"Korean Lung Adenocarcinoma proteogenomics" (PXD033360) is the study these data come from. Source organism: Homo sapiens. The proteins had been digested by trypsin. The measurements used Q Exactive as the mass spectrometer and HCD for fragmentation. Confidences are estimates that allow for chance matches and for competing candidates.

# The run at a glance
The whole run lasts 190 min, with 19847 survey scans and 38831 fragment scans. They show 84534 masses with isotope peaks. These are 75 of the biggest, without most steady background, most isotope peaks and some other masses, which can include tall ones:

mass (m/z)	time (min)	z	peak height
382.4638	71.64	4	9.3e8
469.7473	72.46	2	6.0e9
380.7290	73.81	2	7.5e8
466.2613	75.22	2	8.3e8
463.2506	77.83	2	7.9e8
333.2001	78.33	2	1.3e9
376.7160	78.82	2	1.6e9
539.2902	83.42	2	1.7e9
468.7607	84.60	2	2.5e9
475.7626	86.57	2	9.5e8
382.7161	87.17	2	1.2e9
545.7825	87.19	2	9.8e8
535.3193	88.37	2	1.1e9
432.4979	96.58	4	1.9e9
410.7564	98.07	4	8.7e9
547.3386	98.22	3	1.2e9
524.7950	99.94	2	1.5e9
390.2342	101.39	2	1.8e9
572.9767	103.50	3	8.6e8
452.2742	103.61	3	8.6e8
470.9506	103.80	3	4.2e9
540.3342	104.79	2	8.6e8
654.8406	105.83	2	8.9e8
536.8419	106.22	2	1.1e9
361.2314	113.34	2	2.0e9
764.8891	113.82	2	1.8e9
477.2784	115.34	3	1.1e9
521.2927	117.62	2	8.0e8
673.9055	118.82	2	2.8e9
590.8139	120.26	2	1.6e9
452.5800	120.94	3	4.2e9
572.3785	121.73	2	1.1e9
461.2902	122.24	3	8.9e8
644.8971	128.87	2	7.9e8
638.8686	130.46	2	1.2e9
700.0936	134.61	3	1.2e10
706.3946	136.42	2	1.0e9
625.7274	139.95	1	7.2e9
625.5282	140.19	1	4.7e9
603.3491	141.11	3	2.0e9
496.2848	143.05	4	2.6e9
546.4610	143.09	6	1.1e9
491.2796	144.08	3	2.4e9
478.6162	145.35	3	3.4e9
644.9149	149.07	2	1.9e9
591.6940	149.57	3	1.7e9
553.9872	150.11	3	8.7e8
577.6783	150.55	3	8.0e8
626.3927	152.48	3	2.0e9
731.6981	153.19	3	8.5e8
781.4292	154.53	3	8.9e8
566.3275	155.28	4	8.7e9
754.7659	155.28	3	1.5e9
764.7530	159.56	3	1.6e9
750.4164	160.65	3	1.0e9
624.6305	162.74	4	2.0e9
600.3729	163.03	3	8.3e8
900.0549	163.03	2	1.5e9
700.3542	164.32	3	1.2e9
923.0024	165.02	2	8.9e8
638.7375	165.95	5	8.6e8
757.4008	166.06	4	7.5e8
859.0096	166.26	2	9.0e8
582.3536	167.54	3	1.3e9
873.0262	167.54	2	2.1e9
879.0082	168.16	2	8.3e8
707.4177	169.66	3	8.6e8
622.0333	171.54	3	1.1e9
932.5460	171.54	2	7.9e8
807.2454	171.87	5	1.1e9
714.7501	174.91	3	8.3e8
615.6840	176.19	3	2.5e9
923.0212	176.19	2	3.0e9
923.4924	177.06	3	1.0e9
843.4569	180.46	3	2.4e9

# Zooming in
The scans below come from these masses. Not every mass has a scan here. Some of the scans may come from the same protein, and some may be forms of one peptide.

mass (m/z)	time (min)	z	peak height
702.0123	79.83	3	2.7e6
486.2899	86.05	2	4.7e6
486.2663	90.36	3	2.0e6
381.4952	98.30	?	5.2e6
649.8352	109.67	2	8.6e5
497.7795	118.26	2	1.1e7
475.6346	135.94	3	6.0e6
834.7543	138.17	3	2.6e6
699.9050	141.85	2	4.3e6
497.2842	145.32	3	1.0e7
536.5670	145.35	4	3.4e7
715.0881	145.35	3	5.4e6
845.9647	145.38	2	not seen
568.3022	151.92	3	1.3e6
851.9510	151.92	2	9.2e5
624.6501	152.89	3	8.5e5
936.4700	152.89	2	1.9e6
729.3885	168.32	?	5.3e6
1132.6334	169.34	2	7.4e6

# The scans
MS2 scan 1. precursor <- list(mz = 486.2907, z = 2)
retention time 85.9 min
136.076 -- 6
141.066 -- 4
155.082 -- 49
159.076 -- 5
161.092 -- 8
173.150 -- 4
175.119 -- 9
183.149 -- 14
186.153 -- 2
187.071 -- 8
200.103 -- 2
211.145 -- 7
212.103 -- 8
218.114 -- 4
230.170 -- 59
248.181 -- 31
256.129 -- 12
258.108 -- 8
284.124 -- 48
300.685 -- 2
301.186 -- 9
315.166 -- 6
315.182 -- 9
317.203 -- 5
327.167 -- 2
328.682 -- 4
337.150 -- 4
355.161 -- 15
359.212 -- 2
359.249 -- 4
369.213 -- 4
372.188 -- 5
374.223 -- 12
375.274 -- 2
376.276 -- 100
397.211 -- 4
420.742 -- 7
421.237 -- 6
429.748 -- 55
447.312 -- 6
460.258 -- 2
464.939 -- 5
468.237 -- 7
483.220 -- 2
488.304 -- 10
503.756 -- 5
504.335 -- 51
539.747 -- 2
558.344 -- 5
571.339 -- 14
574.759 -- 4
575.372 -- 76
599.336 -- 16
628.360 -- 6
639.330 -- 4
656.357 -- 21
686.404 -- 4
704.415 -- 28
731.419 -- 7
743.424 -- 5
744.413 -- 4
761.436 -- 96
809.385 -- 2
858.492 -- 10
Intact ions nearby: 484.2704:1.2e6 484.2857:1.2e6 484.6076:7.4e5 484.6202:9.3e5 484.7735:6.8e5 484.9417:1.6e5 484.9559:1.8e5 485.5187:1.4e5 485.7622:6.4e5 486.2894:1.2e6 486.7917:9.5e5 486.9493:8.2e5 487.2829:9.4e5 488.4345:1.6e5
Call: LPGEAQK[TMT6plex]
Estimated probability: 99%
Source protein: Brefeldin A-inhibited guanine nucleotide-exchange protein 1 (ARFGEF1, Q9Y6D6) (or a close relative)
Peak identities:
mz,ion
155.082,int. PG
159.076,int. GE-CO
183.149,a2
187.071,int. GE
200.103,int. AQ
211.145,b2
230.170,cleaved tag
258.108,int. GEA
284.124,int. PGE
355.161,int. PGEA
359.249,y1-NH3
369.213,a4
376.276,y1
397.211,b4
420.742,y6-H2O 2+
421.237,y6-NH3 2+
429.748,y6 2+
483.220,int. PGEAQ
504.335,y2
558.344,y3-NH3
575.372,y3
686.404,y4-H2O
704.415,y4
743.424,y5-H2O
744.413,y5-NH3
761.436,y5
858.492,y6

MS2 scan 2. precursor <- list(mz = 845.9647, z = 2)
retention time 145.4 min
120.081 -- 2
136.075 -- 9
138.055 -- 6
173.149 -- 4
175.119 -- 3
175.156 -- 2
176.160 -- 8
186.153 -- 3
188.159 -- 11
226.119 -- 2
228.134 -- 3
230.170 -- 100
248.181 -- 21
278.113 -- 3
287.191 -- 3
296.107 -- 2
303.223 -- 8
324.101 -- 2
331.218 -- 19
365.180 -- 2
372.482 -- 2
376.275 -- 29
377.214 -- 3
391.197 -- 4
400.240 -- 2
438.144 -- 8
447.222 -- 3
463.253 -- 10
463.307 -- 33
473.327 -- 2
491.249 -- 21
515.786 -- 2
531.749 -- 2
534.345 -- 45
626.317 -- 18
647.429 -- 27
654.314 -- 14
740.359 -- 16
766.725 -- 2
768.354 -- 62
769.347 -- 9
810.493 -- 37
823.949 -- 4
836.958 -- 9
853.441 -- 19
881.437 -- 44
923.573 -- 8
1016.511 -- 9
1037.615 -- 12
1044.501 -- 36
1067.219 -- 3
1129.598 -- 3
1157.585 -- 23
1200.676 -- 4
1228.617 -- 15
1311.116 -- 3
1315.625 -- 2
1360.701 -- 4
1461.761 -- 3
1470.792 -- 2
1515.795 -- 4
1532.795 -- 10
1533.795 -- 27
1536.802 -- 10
Call: [TMT6plex]-TC[Carbamidomethyl]YNIYLASK[TMT6plex]
Estimated probability: 99%
Source protein: Brefeldin A-inhibited guanine nucleotide-exchange protein 1 (ARFGEF1, Q9Y6D6) (or a close relative)
Peak identities:
mz,ion
136.075,Imm-Y
228.134,int. NI
230.170,cleaved tag
278.113,int. YN
296.107,int. C[Carbamidomethyl]Y-CO
303.223,a1
324.101,int. C[Carbamidomethyl]Y
331.218,b1
376.275,y1
391.197,int. YNI
438.144,int. C[Carbamidomethyl]YN
463.253,a2
463.307,y2
491.249,b2
534.345,y3
626.317,a3
647.429,y4
654.314,b3
740.359,a4
768.354,b4
810.493,y5
836.958,precursor-H2O 2+
853.441,a5
881.437,b5
923.573,y6
1016.511,a6
1037.615,y7
1044.501,b6
1157.585,b7
1200.676,y8
1228.617,b8
1360.701,y9

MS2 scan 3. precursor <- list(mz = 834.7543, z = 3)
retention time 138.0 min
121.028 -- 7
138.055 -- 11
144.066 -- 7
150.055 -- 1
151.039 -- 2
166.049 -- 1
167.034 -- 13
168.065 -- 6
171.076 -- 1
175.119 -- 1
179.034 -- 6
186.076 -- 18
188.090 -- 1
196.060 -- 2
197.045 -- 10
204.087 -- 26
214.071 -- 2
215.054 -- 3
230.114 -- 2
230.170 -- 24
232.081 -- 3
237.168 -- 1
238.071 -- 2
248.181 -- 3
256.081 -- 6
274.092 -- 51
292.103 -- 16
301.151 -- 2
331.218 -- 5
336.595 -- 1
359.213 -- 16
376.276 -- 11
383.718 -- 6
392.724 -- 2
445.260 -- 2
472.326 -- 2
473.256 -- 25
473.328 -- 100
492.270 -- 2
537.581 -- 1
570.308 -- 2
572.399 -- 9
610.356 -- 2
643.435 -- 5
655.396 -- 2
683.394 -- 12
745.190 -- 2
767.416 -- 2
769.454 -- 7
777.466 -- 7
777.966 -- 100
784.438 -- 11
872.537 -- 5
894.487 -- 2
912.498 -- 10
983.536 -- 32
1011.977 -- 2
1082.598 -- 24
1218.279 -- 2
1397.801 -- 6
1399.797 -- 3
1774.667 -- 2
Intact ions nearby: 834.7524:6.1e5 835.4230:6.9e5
Call: [TMT6plex]-ENPLT[Glycan:O-HexNAc1Hex1NeuAc2]QAVPK[TMT6plex]
Estimated probability: 90%
Source protein: Complement component C7 (C7, P10643)
Peak identities:
mz,ion
138.055,HexNAc fragment oxonium
144.066,HexNAc fragment oxonium
168.065,HexNAc-2H2O oxonium
186.076,HexNAc-H2O oxonium
204.087,HexNAc oxonium
230.114,int. TQ
230.170,cleaved tag
237.168,y2 2+
274.092,NeuAc-H2O oxonium
292.103,NeuAc oxonium
301.151,int. TQA
331.218,a1
359.213,b1
376.276,y1
445.260,a2
473.256,b2
473.328,y2
570.308,b3
572.399,y3
610.356,int. PLTQAV
643.435,y4
655.396,a4
683.394,b4
767.416,b5-NH3
777.966,Y0 2+
784.438,b5
872.537,y6
894.487,b6-H2O
912.498,b6
983.536,b7
1082.598,b8

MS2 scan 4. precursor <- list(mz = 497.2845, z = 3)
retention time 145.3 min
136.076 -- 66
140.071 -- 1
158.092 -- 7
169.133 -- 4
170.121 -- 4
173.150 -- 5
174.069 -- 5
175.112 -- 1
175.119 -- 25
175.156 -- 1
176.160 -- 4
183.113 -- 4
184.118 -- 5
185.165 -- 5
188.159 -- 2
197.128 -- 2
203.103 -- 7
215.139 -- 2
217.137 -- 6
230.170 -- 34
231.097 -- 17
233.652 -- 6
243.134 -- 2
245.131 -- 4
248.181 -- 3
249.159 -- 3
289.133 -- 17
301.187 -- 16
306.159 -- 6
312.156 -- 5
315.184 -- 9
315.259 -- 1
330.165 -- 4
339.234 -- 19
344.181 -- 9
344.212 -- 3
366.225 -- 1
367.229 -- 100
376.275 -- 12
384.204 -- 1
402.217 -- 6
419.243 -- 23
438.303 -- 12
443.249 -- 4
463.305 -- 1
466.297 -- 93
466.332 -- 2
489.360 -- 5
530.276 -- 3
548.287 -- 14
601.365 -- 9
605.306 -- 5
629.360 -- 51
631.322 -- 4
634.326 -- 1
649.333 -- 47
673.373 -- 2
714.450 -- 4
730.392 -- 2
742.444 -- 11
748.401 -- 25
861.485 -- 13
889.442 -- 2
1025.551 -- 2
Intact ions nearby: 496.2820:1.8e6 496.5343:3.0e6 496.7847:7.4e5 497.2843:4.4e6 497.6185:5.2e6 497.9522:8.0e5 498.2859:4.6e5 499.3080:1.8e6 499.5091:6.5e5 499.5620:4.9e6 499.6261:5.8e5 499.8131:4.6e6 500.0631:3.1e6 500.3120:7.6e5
Call: [TMT6plex]-HVYLVTELMR
Estimated probability: 99%
Source protein: Ribosomal protein S6 kinase alpha-1 (RPS6KA1, Q15418)
Peak identities:
mz,ion
136.076,Imm-Y
158.092,y1-NH3
175.119,y1
184.118,b1 2+
203.103,int. TE-CO
215.139,int. EL-CO
217.137,int. LM-CO
230.170,cleaved tag
231.097,int. TE
233.652,b2 2+
243.134,int. EL
245.131,int. LM
289.133,y2-NH3
306.159,y2
312.156,int. VTE-H2O
315.184,b3 2+
330.165,int. VTE
339.234,a1
344.181,int. TEL
367.229,b1
402.217,y3-NH3
419.243,y3
438.303,a2
443.249,int. LVTE
466.297,b2
530.276,y4-H2O
548.287,y4
601.365,a3
629.360,b3
631.322,y5-H2O
649.333,y5
714.450,a4
730.392,y6-H2O
742.444,b4
748.401,y6
861.485,y7

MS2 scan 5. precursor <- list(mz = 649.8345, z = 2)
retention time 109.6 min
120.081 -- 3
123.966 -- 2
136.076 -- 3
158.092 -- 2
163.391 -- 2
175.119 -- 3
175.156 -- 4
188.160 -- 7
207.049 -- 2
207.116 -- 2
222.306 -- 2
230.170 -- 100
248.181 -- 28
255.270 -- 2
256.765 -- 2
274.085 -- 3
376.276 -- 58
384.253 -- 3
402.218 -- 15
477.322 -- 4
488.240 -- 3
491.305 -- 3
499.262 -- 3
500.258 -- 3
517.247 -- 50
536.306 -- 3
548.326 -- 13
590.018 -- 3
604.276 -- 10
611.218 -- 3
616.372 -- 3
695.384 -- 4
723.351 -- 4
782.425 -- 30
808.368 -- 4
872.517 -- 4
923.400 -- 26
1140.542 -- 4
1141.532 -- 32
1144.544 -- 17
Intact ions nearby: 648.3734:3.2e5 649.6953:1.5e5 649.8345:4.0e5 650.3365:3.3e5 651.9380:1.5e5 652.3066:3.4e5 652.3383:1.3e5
Call: [TMT6plex]-GDDSFGDK[TMT6plex]
Estimated probability: 99%
Source protein: Eukaryotic translation initiation factor 4B (EIF4B, P23588)
Peak identities:
mz,ion
120.081,Imm-F
230.170,cleaved tag
376.276,y1
402.218,b2
491.305,y2
517.247,b3
548.326,y3
604.276,b4
695.384,y4
782.425,y5
808.368,b6
923.400,b7

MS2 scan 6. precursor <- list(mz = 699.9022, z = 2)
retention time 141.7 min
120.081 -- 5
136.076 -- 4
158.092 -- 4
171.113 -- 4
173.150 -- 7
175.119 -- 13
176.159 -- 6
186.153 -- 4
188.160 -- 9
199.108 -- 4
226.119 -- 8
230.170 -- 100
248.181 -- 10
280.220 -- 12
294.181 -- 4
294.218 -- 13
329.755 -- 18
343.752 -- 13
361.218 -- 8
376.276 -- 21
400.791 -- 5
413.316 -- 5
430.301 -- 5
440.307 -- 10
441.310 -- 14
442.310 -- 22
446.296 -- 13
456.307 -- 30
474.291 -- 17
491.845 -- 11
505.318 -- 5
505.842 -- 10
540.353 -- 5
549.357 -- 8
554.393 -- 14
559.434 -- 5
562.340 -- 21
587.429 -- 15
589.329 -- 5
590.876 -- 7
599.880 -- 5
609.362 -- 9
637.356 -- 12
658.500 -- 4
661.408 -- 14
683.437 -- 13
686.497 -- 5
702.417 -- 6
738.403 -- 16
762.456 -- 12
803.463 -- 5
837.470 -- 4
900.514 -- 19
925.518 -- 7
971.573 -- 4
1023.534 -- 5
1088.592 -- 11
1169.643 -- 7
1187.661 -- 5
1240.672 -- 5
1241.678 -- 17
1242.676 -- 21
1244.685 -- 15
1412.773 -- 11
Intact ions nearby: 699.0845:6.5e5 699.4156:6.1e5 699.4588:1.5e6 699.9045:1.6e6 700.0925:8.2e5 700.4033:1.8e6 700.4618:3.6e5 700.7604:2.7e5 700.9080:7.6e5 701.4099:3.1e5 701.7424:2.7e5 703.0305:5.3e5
Call: [TMT6plex]-PFYTVGEK[TMT6plex]
Estimated probability: 99%
Source protein: Complement component C7 (C7, P10643)
Peak identities:
mz,ion
120.081,Imm-F
136.076,Imm-Y
230.170,cleaved tag
376.276,y1
446.296,a2
474.291,b2
505.318,y2
562.340,y3
609.362,a3
637.356,b3
661.408,y4
738.403,b4
762.456,y5
837.470,b5
925.518,y6
1023.534,b7

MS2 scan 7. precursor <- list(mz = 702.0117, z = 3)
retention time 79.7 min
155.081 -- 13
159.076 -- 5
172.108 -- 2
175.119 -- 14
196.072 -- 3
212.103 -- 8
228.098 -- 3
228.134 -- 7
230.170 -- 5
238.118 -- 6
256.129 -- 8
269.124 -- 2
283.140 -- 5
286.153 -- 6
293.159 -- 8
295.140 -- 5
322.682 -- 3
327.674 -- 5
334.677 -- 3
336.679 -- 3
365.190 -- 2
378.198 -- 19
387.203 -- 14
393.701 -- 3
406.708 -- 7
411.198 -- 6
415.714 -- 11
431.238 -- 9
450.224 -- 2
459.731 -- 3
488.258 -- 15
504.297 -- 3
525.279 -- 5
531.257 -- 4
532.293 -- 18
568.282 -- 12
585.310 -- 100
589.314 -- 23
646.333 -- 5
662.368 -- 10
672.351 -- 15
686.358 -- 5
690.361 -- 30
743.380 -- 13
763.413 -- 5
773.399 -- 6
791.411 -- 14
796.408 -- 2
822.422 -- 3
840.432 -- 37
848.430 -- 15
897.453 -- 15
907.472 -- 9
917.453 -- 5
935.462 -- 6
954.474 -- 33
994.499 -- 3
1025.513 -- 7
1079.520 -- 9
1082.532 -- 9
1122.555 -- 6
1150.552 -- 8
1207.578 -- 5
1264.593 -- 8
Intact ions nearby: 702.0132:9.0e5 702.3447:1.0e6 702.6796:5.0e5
Call: [TMT6plex]-GSGTGTTGSSGAGGPGTPGGAQR
Estimated probability: 99%
Source protein: Ras-interacting protein 1 (RASIP1, Q5U651)
Peak identities:
mz,ion
155.081,int. GP
159.076,int. GT
175.119,y1
212.103,int. GGP
230.170,cleaved tag
238.118,int. PGT-H2O
256.129,int. PGT
269.124,int. GGPG
283.140,int. AGGP
286.153,y2-NH3
293.159,y6 2+
334.677,y7-H2O 2+
411.198,int. PGGAQ
488.258,y5
504.297,a4
532.293,b4
568.282,y6-NH3
585.310,y6
589.314,b5
662.368,a6
672.351,b6-H2O
686.358,y7
690.361,b6
743.380,y8
763.413,a7
773.399,b7-H2O
791.411,b7
822.422,y9-H2O
840.432,y9
848.430,b8
897.453,y10
907.472,a9
917.453,b9-H2O
935.462,b9
954.474,y11
1025.513,y12
1079.520,b11
1082.532,y13
1122.555,a12
1150.552,b12
1207.578,b13
1264.593,b14

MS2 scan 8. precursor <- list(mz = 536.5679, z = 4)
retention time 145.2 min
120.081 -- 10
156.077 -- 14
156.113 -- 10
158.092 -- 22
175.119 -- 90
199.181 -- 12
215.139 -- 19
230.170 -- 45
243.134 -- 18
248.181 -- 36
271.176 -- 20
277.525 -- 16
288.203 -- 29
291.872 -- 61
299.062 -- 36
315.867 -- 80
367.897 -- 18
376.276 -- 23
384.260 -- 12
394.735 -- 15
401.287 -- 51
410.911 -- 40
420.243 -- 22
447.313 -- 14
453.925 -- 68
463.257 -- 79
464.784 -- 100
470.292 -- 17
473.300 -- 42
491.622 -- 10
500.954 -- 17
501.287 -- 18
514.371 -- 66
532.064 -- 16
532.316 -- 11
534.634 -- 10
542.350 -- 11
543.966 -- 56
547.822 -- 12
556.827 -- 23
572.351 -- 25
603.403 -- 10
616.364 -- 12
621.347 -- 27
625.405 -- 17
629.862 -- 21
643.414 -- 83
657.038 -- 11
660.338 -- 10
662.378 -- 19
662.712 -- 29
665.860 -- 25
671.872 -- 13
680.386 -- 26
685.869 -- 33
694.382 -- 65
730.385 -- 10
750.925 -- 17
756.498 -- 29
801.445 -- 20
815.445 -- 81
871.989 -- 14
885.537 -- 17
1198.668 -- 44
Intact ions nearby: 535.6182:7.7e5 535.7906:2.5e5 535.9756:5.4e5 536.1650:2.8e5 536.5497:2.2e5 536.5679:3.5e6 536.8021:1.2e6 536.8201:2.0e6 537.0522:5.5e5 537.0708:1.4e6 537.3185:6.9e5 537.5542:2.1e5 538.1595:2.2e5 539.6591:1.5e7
Call: [TMT6plex]-SK[TMT6plex]RDPSEEIEILLR
Estimated probability: 99%
Source protein: Ribosomal protein S6 kinase alpha-1 (RPS6KA1, Q15418) (or a close relative)
Peak identities:
mz,ion
158.092,y1-NH3
175.119,y1
215.139,int. EI-CO
230.170,cleaved tag
243.134,int. EI
271.176,y2-NH3
277.525,b3 3+
288.203,y2
315.867,b4 3+
384.260,y3-NH3
401.287,y3
420.243,b7 3+
463.257,b8 3+
464.784,b4-NH3 2+
473.300,b4 2+
500.954,b9 3+
501.287,b9 3+ iso1
514.371,y4
532.064,precursor-H2O 4+
532.316,precursor-NH3 4+
543.966,b10 3+
556.827,b6-NH3 2+
621.347,b7-NH3 2+
625.405,y5-H2O
629.862,b7 2+
643.414,y5
685.869,b8-NH3 2+
694.382,b8 2+
750.925,b9 2+
756.498,y6
815.445,b10 2+
871.989,b11 2+
885.537,y7
1198.668,y10

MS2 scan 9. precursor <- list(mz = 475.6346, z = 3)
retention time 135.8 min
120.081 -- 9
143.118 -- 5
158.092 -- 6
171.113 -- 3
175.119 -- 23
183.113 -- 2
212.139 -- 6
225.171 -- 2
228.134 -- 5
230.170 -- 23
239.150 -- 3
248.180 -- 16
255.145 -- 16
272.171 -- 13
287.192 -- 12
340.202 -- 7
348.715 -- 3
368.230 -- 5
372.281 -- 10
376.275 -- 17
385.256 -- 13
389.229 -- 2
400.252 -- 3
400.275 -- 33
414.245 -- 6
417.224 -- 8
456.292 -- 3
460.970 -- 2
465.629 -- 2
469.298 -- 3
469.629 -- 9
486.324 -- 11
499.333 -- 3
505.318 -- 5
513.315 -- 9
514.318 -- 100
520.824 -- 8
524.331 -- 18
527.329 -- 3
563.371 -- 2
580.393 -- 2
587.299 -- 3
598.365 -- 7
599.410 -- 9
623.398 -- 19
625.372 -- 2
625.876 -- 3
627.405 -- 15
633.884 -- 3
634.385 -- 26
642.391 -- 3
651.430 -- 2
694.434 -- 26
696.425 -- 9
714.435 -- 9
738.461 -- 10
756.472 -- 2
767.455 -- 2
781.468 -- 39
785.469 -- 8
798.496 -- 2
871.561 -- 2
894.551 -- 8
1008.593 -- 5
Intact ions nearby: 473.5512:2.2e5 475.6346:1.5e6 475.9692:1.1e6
Call: [TMT6plex]-GLNISAVRLPR
Estimated probability: 99%
Source protein: Eukaryotic translation initiation factor 4B (EIF4B, P23588)
Peak identities:
mz,ion
143.118,int. AV-CO
158.092,y1-NH3
171.113,int. AV
175.119,y1
228.134,int. LN
230.170,cleaved tag
255.145,y2-NH3
272.171,y2
287.192,b1
368.230,y3-NH3
372.281,a2
385.256,y3
400.275,b2
414.245,int. SAVR
456.292,y8 2+
469.629,precursor-H2O 3+
486.324,a3
513.315,y9 2+
514.318,b3
520.824,b8 2+
524.331,y4-NH3
599.410,a4
623.398,y5-NH3
627.405,b4
694.434,y6-NH3
696.425,b5-H2O
714.435,b5
767.455,b6-H2O
781.468,y7-NH3
785.469,b6
798.496,y7
894.551,y8-NH3
1008.593,y9-NH3

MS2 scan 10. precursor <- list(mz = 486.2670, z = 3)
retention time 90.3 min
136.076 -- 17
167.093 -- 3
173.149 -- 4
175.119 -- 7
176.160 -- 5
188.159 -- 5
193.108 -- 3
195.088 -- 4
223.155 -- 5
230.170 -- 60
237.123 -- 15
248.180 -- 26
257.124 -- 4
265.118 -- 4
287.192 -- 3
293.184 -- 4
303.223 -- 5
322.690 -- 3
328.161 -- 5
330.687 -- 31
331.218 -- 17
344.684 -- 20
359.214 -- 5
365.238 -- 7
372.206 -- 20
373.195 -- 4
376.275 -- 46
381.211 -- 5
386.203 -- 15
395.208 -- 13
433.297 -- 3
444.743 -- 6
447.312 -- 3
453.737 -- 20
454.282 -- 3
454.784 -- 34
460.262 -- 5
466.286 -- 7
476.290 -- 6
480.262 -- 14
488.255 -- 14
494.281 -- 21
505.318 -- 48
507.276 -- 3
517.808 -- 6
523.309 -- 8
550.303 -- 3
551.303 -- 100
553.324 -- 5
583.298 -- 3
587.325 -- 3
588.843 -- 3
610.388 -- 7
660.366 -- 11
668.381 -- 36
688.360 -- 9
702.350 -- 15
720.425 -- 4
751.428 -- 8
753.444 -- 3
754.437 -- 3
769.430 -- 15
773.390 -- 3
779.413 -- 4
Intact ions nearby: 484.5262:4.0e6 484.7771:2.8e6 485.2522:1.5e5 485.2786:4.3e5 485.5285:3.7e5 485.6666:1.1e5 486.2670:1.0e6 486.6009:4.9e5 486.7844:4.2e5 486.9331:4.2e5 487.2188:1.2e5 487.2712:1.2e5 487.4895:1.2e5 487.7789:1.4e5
Call: [TMT6plex]-TYGHTYEK[TMT6plex]
Estimated probability: 99%
Source protein: Brefeldin A-inhibited guanine nucleotide-exchange protein 1 (ARFGEF1, Q9Y6D6)
Peak identities:
mz,ion
136.076,Imm-Y
167.093,int. GH-CO
195.088,int. GH
230.170,cleaved tag
237.123,int. TY-CO
265.118,int. TY
303.223,a1
331.218,b1
344.684,b4 2+
376.275,y1
386.203,b5-H2O 2+
395.208,b5 2+
444.743,y5-H2O 2+
466.286,a2
480.262,precursor-H2O 3+
494.281,b2
505.318,y2
523.309,a3
551.303,b3
660.366,a4
668.381,y3
688.360,b4
769.430,y4

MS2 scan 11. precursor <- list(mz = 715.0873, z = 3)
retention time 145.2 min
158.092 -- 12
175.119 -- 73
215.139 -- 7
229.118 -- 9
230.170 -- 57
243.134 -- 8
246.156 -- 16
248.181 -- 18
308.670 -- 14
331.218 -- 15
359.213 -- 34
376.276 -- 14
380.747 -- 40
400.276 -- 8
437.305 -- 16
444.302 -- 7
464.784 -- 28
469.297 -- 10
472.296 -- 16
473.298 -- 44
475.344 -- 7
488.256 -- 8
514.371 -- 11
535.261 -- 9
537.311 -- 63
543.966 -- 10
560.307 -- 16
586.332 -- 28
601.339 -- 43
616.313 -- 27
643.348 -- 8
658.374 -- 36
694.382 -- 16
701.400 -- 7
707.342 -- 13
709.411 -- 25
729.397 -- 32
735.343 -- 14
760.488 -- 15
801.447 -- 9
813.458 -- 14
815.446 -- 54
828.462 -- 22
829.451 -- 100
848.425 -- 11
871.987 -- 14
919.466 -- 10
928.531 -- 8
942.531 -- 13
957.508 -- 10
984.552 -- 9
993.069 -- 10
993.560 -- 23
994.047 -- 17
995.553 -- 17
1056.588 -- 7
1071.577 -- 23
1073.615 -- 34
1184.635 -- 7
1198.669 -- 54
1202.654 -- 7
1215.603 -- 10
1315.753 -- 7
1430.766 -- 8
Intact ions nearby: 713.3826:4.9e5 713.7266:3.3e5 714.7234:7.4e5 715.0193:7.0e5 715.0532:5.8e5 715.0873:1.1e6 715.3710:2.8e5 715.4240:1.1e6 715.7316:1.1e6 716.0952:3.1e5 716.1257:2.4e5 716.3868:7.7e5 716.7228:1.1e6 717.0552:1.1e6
The same neutral mass as scan 8, at another charge and at about the same time. The peaks in common include scan 8's b4 2+, b8 2+, b10 2+, b11 2+, y1, y4 and y10.
Call: [TMT6plex]-SK[TMT6plex]RDPSEEIEILLR
Estimated probability: 90%
Source protein: Ribosomal protein S6 kinase alpha-1 (RPS6KA1, Q15418) (or a close relative)
Peak identities:
mz,ion
158.092,y1-NH3
175.119,y1
230.170,cleaved tag
464.784,b4-NH3 2+
473.298,b4 2+
514.371,y4
694.382,b8 2+
709.411,precursor-NH3 3+
815.446,b10 2+
871.987,b11 2+
928.531,b12 2+
1198.669,y10

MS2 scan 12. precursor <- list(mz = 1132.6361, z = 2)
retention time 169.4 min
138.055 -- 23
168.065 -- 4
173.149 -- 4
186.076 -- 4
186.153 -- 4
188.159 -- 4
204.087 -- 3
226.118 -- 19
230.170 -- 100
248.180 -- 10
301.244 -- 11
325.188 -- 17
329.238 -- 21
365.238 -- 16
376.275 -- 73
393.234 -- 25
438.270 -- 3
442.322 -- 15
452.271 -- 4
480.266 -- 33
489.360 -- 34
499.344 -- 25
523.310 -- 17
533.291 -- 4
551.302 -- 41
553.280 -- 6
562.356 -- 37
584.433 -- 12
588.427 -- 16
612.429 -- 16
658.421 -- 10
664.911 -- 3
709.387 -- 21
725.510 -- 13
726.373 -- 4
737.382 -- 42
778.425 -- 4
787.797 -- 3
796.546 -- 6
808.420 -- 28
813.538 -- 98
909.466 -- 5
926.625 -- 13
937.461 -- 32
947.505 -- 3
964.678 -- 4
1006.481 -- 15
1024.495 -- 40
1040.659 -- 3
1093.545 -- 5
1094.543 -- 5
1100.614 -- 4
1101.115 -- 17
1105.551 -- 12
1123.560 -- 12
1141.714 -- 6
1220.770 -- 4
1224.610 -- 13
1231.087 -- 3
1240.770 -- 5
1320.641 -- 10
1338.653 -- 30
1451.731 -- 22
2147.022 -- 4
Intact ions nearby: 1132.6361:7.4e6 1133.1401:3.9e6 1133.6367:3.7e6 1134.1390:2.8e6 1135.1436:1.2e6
Call: [TMT6plex]-YSAWAESVTNLPQVIK[TMT6plex]
Estimated probability: 99%
Source protein: Complement component C7 (C7, P10643)
Peak identities:
mz,ion
226.118,int. PQ
230.170,cleaved tag
325.188,int. NLP
365.238,a1
376.275,y1
393.234,b1
438.270,int. LPQV
452.271,a2
480.266,b2
489.360,y2
523.310,a3
533.291,b3-H2O
551.302,b3
562.356,y8-H2O 2+
588.427,y3
709.387,a4
737.382,b4
808.420,b5
813.538,y5
909.466,a6
926.625,y6
937.461,b6
1006.481,b7-H2O
1024.495,b7
1040.659,y7
1105.551,b8-H2O
1123.560,b8
1141.714,y8
1224.610,b9
1320.641,b10-H2O
1338.653,b10
1451.731,b11

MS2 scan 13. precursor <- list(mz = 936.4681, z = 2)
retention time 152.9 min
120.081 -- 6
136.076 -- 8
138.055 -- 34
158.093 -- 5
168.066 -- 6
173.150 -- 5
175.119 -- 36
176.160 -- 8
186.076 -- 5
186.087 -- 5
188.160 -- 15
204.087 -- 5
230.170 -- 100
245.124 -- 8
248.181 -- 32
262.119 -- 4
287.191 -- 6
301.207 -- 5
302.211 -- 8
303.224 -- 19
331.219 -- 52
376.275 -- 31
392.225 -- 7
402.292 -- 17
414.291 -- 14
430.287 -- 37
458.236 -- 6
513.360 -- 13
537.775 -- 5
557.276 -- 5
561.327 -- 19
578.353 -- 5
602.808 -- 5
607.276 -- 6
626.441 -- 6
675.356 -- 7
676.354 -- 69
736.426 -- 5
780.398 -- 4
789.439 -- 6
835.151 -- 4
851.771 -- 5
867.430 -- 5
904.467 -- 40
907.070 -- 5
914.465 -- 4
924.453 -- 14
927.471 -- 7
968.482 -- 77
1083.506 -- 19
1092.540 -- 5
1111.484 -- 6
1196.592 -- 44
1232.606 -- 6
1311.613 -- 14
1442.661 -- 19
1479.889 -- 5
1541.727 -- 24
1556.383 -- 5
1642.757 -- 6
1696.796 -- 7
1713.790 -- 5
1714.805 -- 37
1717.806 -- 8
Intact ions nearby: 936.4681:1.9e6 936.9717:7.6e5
Call: [TMT6plex]-TVMDIDTSGTFNVSR
Estimated probability: 99%
Source protein: Peroxisomal 2,4-dienoyl-CoA reductase [(3E)-enoyl-CoA-producing] (DECR2, Q9NUI1)
Peak identities:
mz,ion
120.081,Imm-F
158.093,y1-NH3
175.119,y1
230.170,cleaved tag
245.124,y2-NH3
262.119,int. FN
303.224,a1
331.219,b1
402.292,a2
430.287,b2
458.236,y4-NH3
561.327,b3
676.354,b4
780.398,y7
789.439,b5
867.430,y8
904.467,b6
927.471,precursor-H2O 2+
968.482,y9
1083.506,y10
1092.540,b8
1196.592,y11
1232.606,b10-H2O
1311.613,y12
1442.661,y13
1541.727,y14

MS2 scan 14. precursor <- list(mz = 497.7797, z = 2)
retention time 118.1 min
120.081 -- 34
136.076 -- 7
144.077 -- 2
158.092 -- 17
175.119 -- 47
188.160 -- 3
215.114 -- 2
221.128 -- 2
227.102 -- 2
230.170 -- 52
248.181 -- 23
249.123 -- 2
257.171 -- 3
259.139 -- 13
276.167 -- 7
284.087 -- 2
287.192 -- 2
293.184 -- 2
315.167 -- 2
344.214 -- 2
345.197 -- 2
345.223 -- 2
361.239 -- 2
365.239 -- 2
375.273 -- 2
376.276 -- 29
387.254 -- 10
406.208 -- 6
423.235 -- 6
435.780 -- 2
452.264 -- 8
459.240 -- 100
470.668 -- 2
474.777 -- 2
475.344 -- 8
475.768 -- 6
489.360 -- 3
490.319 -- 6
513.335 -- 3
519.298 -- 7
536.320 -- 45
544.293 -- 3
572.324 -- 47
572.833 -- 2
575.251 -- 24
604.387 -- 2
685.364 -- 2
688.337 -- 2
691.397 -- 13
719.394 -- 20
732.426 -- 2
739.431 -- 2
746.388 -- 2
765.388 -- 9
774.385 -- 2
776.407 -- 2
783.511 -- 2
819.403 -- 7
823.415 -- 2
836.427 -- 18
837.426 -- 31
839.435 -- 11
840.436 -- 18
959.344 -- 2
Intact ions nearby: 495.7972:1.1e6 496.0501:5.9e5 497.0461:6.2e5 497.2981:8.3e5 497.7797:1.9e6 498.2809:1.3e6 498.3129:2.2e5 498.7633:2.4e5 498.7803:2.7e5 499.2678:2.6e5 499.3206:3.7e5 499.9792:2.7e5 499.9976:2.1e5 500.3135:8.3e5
Call: [TMT6plex]-GGDLFTR
Estimated probability: 99%
Source protein: Ribosomal protein S6 kinase alpha-1 (RPS6KA1, Q15418) (or a close relative)
Peak identities:
mz,ion
120.081,Imm-F
158.092,y1-NH3
175.119,y1
221.128,int. FT-CO
230.170,cleaved tag
249.123,int. FT
259.139,y2-NH3
276.167,y2
287.192,b1
344.214,b2
406.208,y3-NH3
423.235,y3
459.240,b3
519.298,y4-NH3
536.320,y4
572.324,b4
691.397,a5
719.394,b5

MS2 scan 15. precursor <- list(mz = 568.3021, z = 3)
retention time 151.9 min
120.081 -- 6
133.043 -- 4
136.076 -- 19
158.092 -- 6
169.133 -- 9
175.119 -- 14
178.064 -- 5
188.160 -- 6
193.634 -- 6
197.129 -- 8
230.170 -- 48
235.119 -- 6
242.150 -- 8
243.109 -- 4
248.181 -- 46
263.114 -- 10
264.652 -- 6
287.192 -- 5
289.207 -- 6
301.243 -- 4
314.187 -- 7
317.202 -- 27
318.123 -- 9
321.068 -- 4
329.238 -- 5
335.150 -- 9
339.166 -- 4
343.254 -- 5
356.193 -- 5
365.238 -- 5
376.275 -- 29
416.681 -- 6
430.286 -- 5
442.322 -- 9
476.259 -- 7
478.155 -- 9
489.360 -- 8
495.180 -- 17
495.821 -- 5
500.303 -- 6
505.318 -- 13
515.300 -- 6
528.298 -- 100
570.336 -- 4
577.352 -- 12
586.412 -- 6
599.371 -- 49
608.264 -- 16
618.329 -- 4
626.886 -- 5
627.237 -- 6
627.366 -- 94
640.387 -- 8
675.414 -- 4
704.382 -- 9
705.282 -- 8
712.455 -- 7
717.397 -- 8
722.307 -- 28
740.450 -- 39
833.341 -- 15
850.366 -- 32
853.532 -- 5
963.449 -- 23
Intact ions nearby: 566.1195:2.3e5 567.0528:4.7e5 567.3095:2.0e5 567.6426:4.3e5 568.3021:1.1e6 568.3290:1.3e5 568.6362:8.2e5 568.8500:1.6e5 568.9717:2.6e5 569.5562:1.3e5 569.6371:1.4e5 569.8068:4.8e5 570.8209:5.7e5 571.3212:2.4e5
Call: [TMT6plex]-SPNVLLQNLC[Carbamidomethyl]C[Carbamidomethyl]R
Estimated probability: 99%
Source protein: Gamma-tubulin complex component 3 (TUBGCP3, Q96CW5)
Peak identities:
mz,ion
133.043,Imm-C(cam)
158.092,y1-NH3
175.119,y1
230.170,cleaved tag
242.150,int. LQ
243.109,int. QN
289.207,a1
317.202,b1
318.123,y2-NH3
321.068,int. C[Carbamidomethyl]C[Carbamidomethyl]
335.150,y2
356.193,int. LQN
478.155,y3-NH3
495.180,y3
500.303,a3
528.298,b3
599.371,a4
608.264,y4
627.366,b4
705.282,y5-NH3
712.455,a5
722.307,y5
740.450,b5
833.341,y6-NH3
850.366,y6
853.532,b6
963.449,y7

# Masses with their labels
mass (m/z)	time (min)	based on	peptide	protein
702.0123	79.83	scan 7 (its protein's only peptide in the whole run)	[TMT6plex]-GSGTGTTGSSGAGGPGTPGGAQR	RASIP1 (rests on one peptide)
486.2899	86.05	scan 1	LPGEAQK[TMT6plex]	ARFGEF1 (or a close relative)
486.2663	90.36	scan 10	[TMT6plex]-TYGHTYEK[TMT6plex]	ARFGEF1
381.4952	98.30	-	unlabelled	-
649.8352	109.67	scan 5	[TMT6plex]-GDDSFGDK[TMT6plex]	EIF4B
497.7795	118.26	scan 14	[TMT6plex]-GGDLFTR	RPS6KA1 (or a close relative)
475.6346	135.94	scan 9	[TMT6plex]-GLNISAVRLPR	EIF4B
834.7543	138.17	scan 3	[TMT6plex]-ENPLT[Glycan:O-HexNAc1Hex1NeuAc2]QAVPK[TMT6plex]	C7
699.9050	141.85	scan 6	[TMT6plex]-PFYTVGEK[TMT6plex]	C7
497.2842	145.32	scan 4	[TMT6plex]-HVYLVTELMR	RPS6KA1
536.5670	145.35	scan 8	[TMT6plex]-SK[TMT6plex]RDPSEEIEILLR	RPS6KA1 (or a close relative)
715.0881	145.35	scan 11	[TMT6plex]-SK[TMT6plex]RDPSEEIEILLR	RPS6KA1 (or a close relative)
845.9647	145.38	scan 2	[TMT6plex]-TC[Carbamidomethyl]YNIYLASK[TMT6plex]	ARFGEF1 (or a close relative)
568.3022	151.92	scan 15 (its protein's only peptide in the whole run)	[TMT6plex]-SPNVLLQNLC[Carbamidomethyl]C[Carbamidomethyl]R	TUBGCP3 (rests on one peptide)
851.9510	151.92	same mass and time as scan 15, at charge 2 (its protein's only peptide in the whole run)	[TMT6plex]-SPNVLLQNLC[Carbamidomethyl]C[Carbamidomethyl]R	TUBGCP3 (rests on one peptide)
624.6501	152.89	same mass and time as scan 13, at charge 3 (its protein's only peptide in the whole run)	[TMT6plex]-TVMDIDTSGTFNVSR	DECR2 (rests on one peptide)
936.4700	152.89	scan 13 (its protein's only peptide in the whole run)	[TMT6plex]-TVMDIDTSGTFNVSR	DECR2 (rests on one peptide)
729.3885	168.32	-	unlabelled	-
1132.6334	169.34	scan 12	[TMT6plex]-YSAWAESVTNLPQVIK[TMT6plex]	C7

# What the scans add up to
- Scans 1, 2 and 10: 3 peptides of Brefeldin A-inhibited guanine nucleotide-exchange protein 1 (ARFGEF1, Q9Y6D6). These scans cover residues 177-186, 790-796 and 1414-1421 of its 1849 residues. 2 of the peptides could also come from a close relative.
- Scans 3, 6 and 12: 3 peptides of Complement component C7 (C7, P10643). These scans cover residues 403-418, 647-654 and 692-701 of its 843 residues.
- Scans 4, 8, 11 and 14: 3 peptides of Ribosomal protein S6 kinase alpha-1 (RPS6KA1, Q15418). These scans cover residues 146-152, 452-465 and 484-493 of its 735 residues. 2 of the peptides could also come from a close relative.
- Scans 5 and 9: 2 peptides of Eukaryotic translation initiation factor 4B (EIF4B, P23588). These scans cover residues 118-128 and 216-223 of its 611 residues.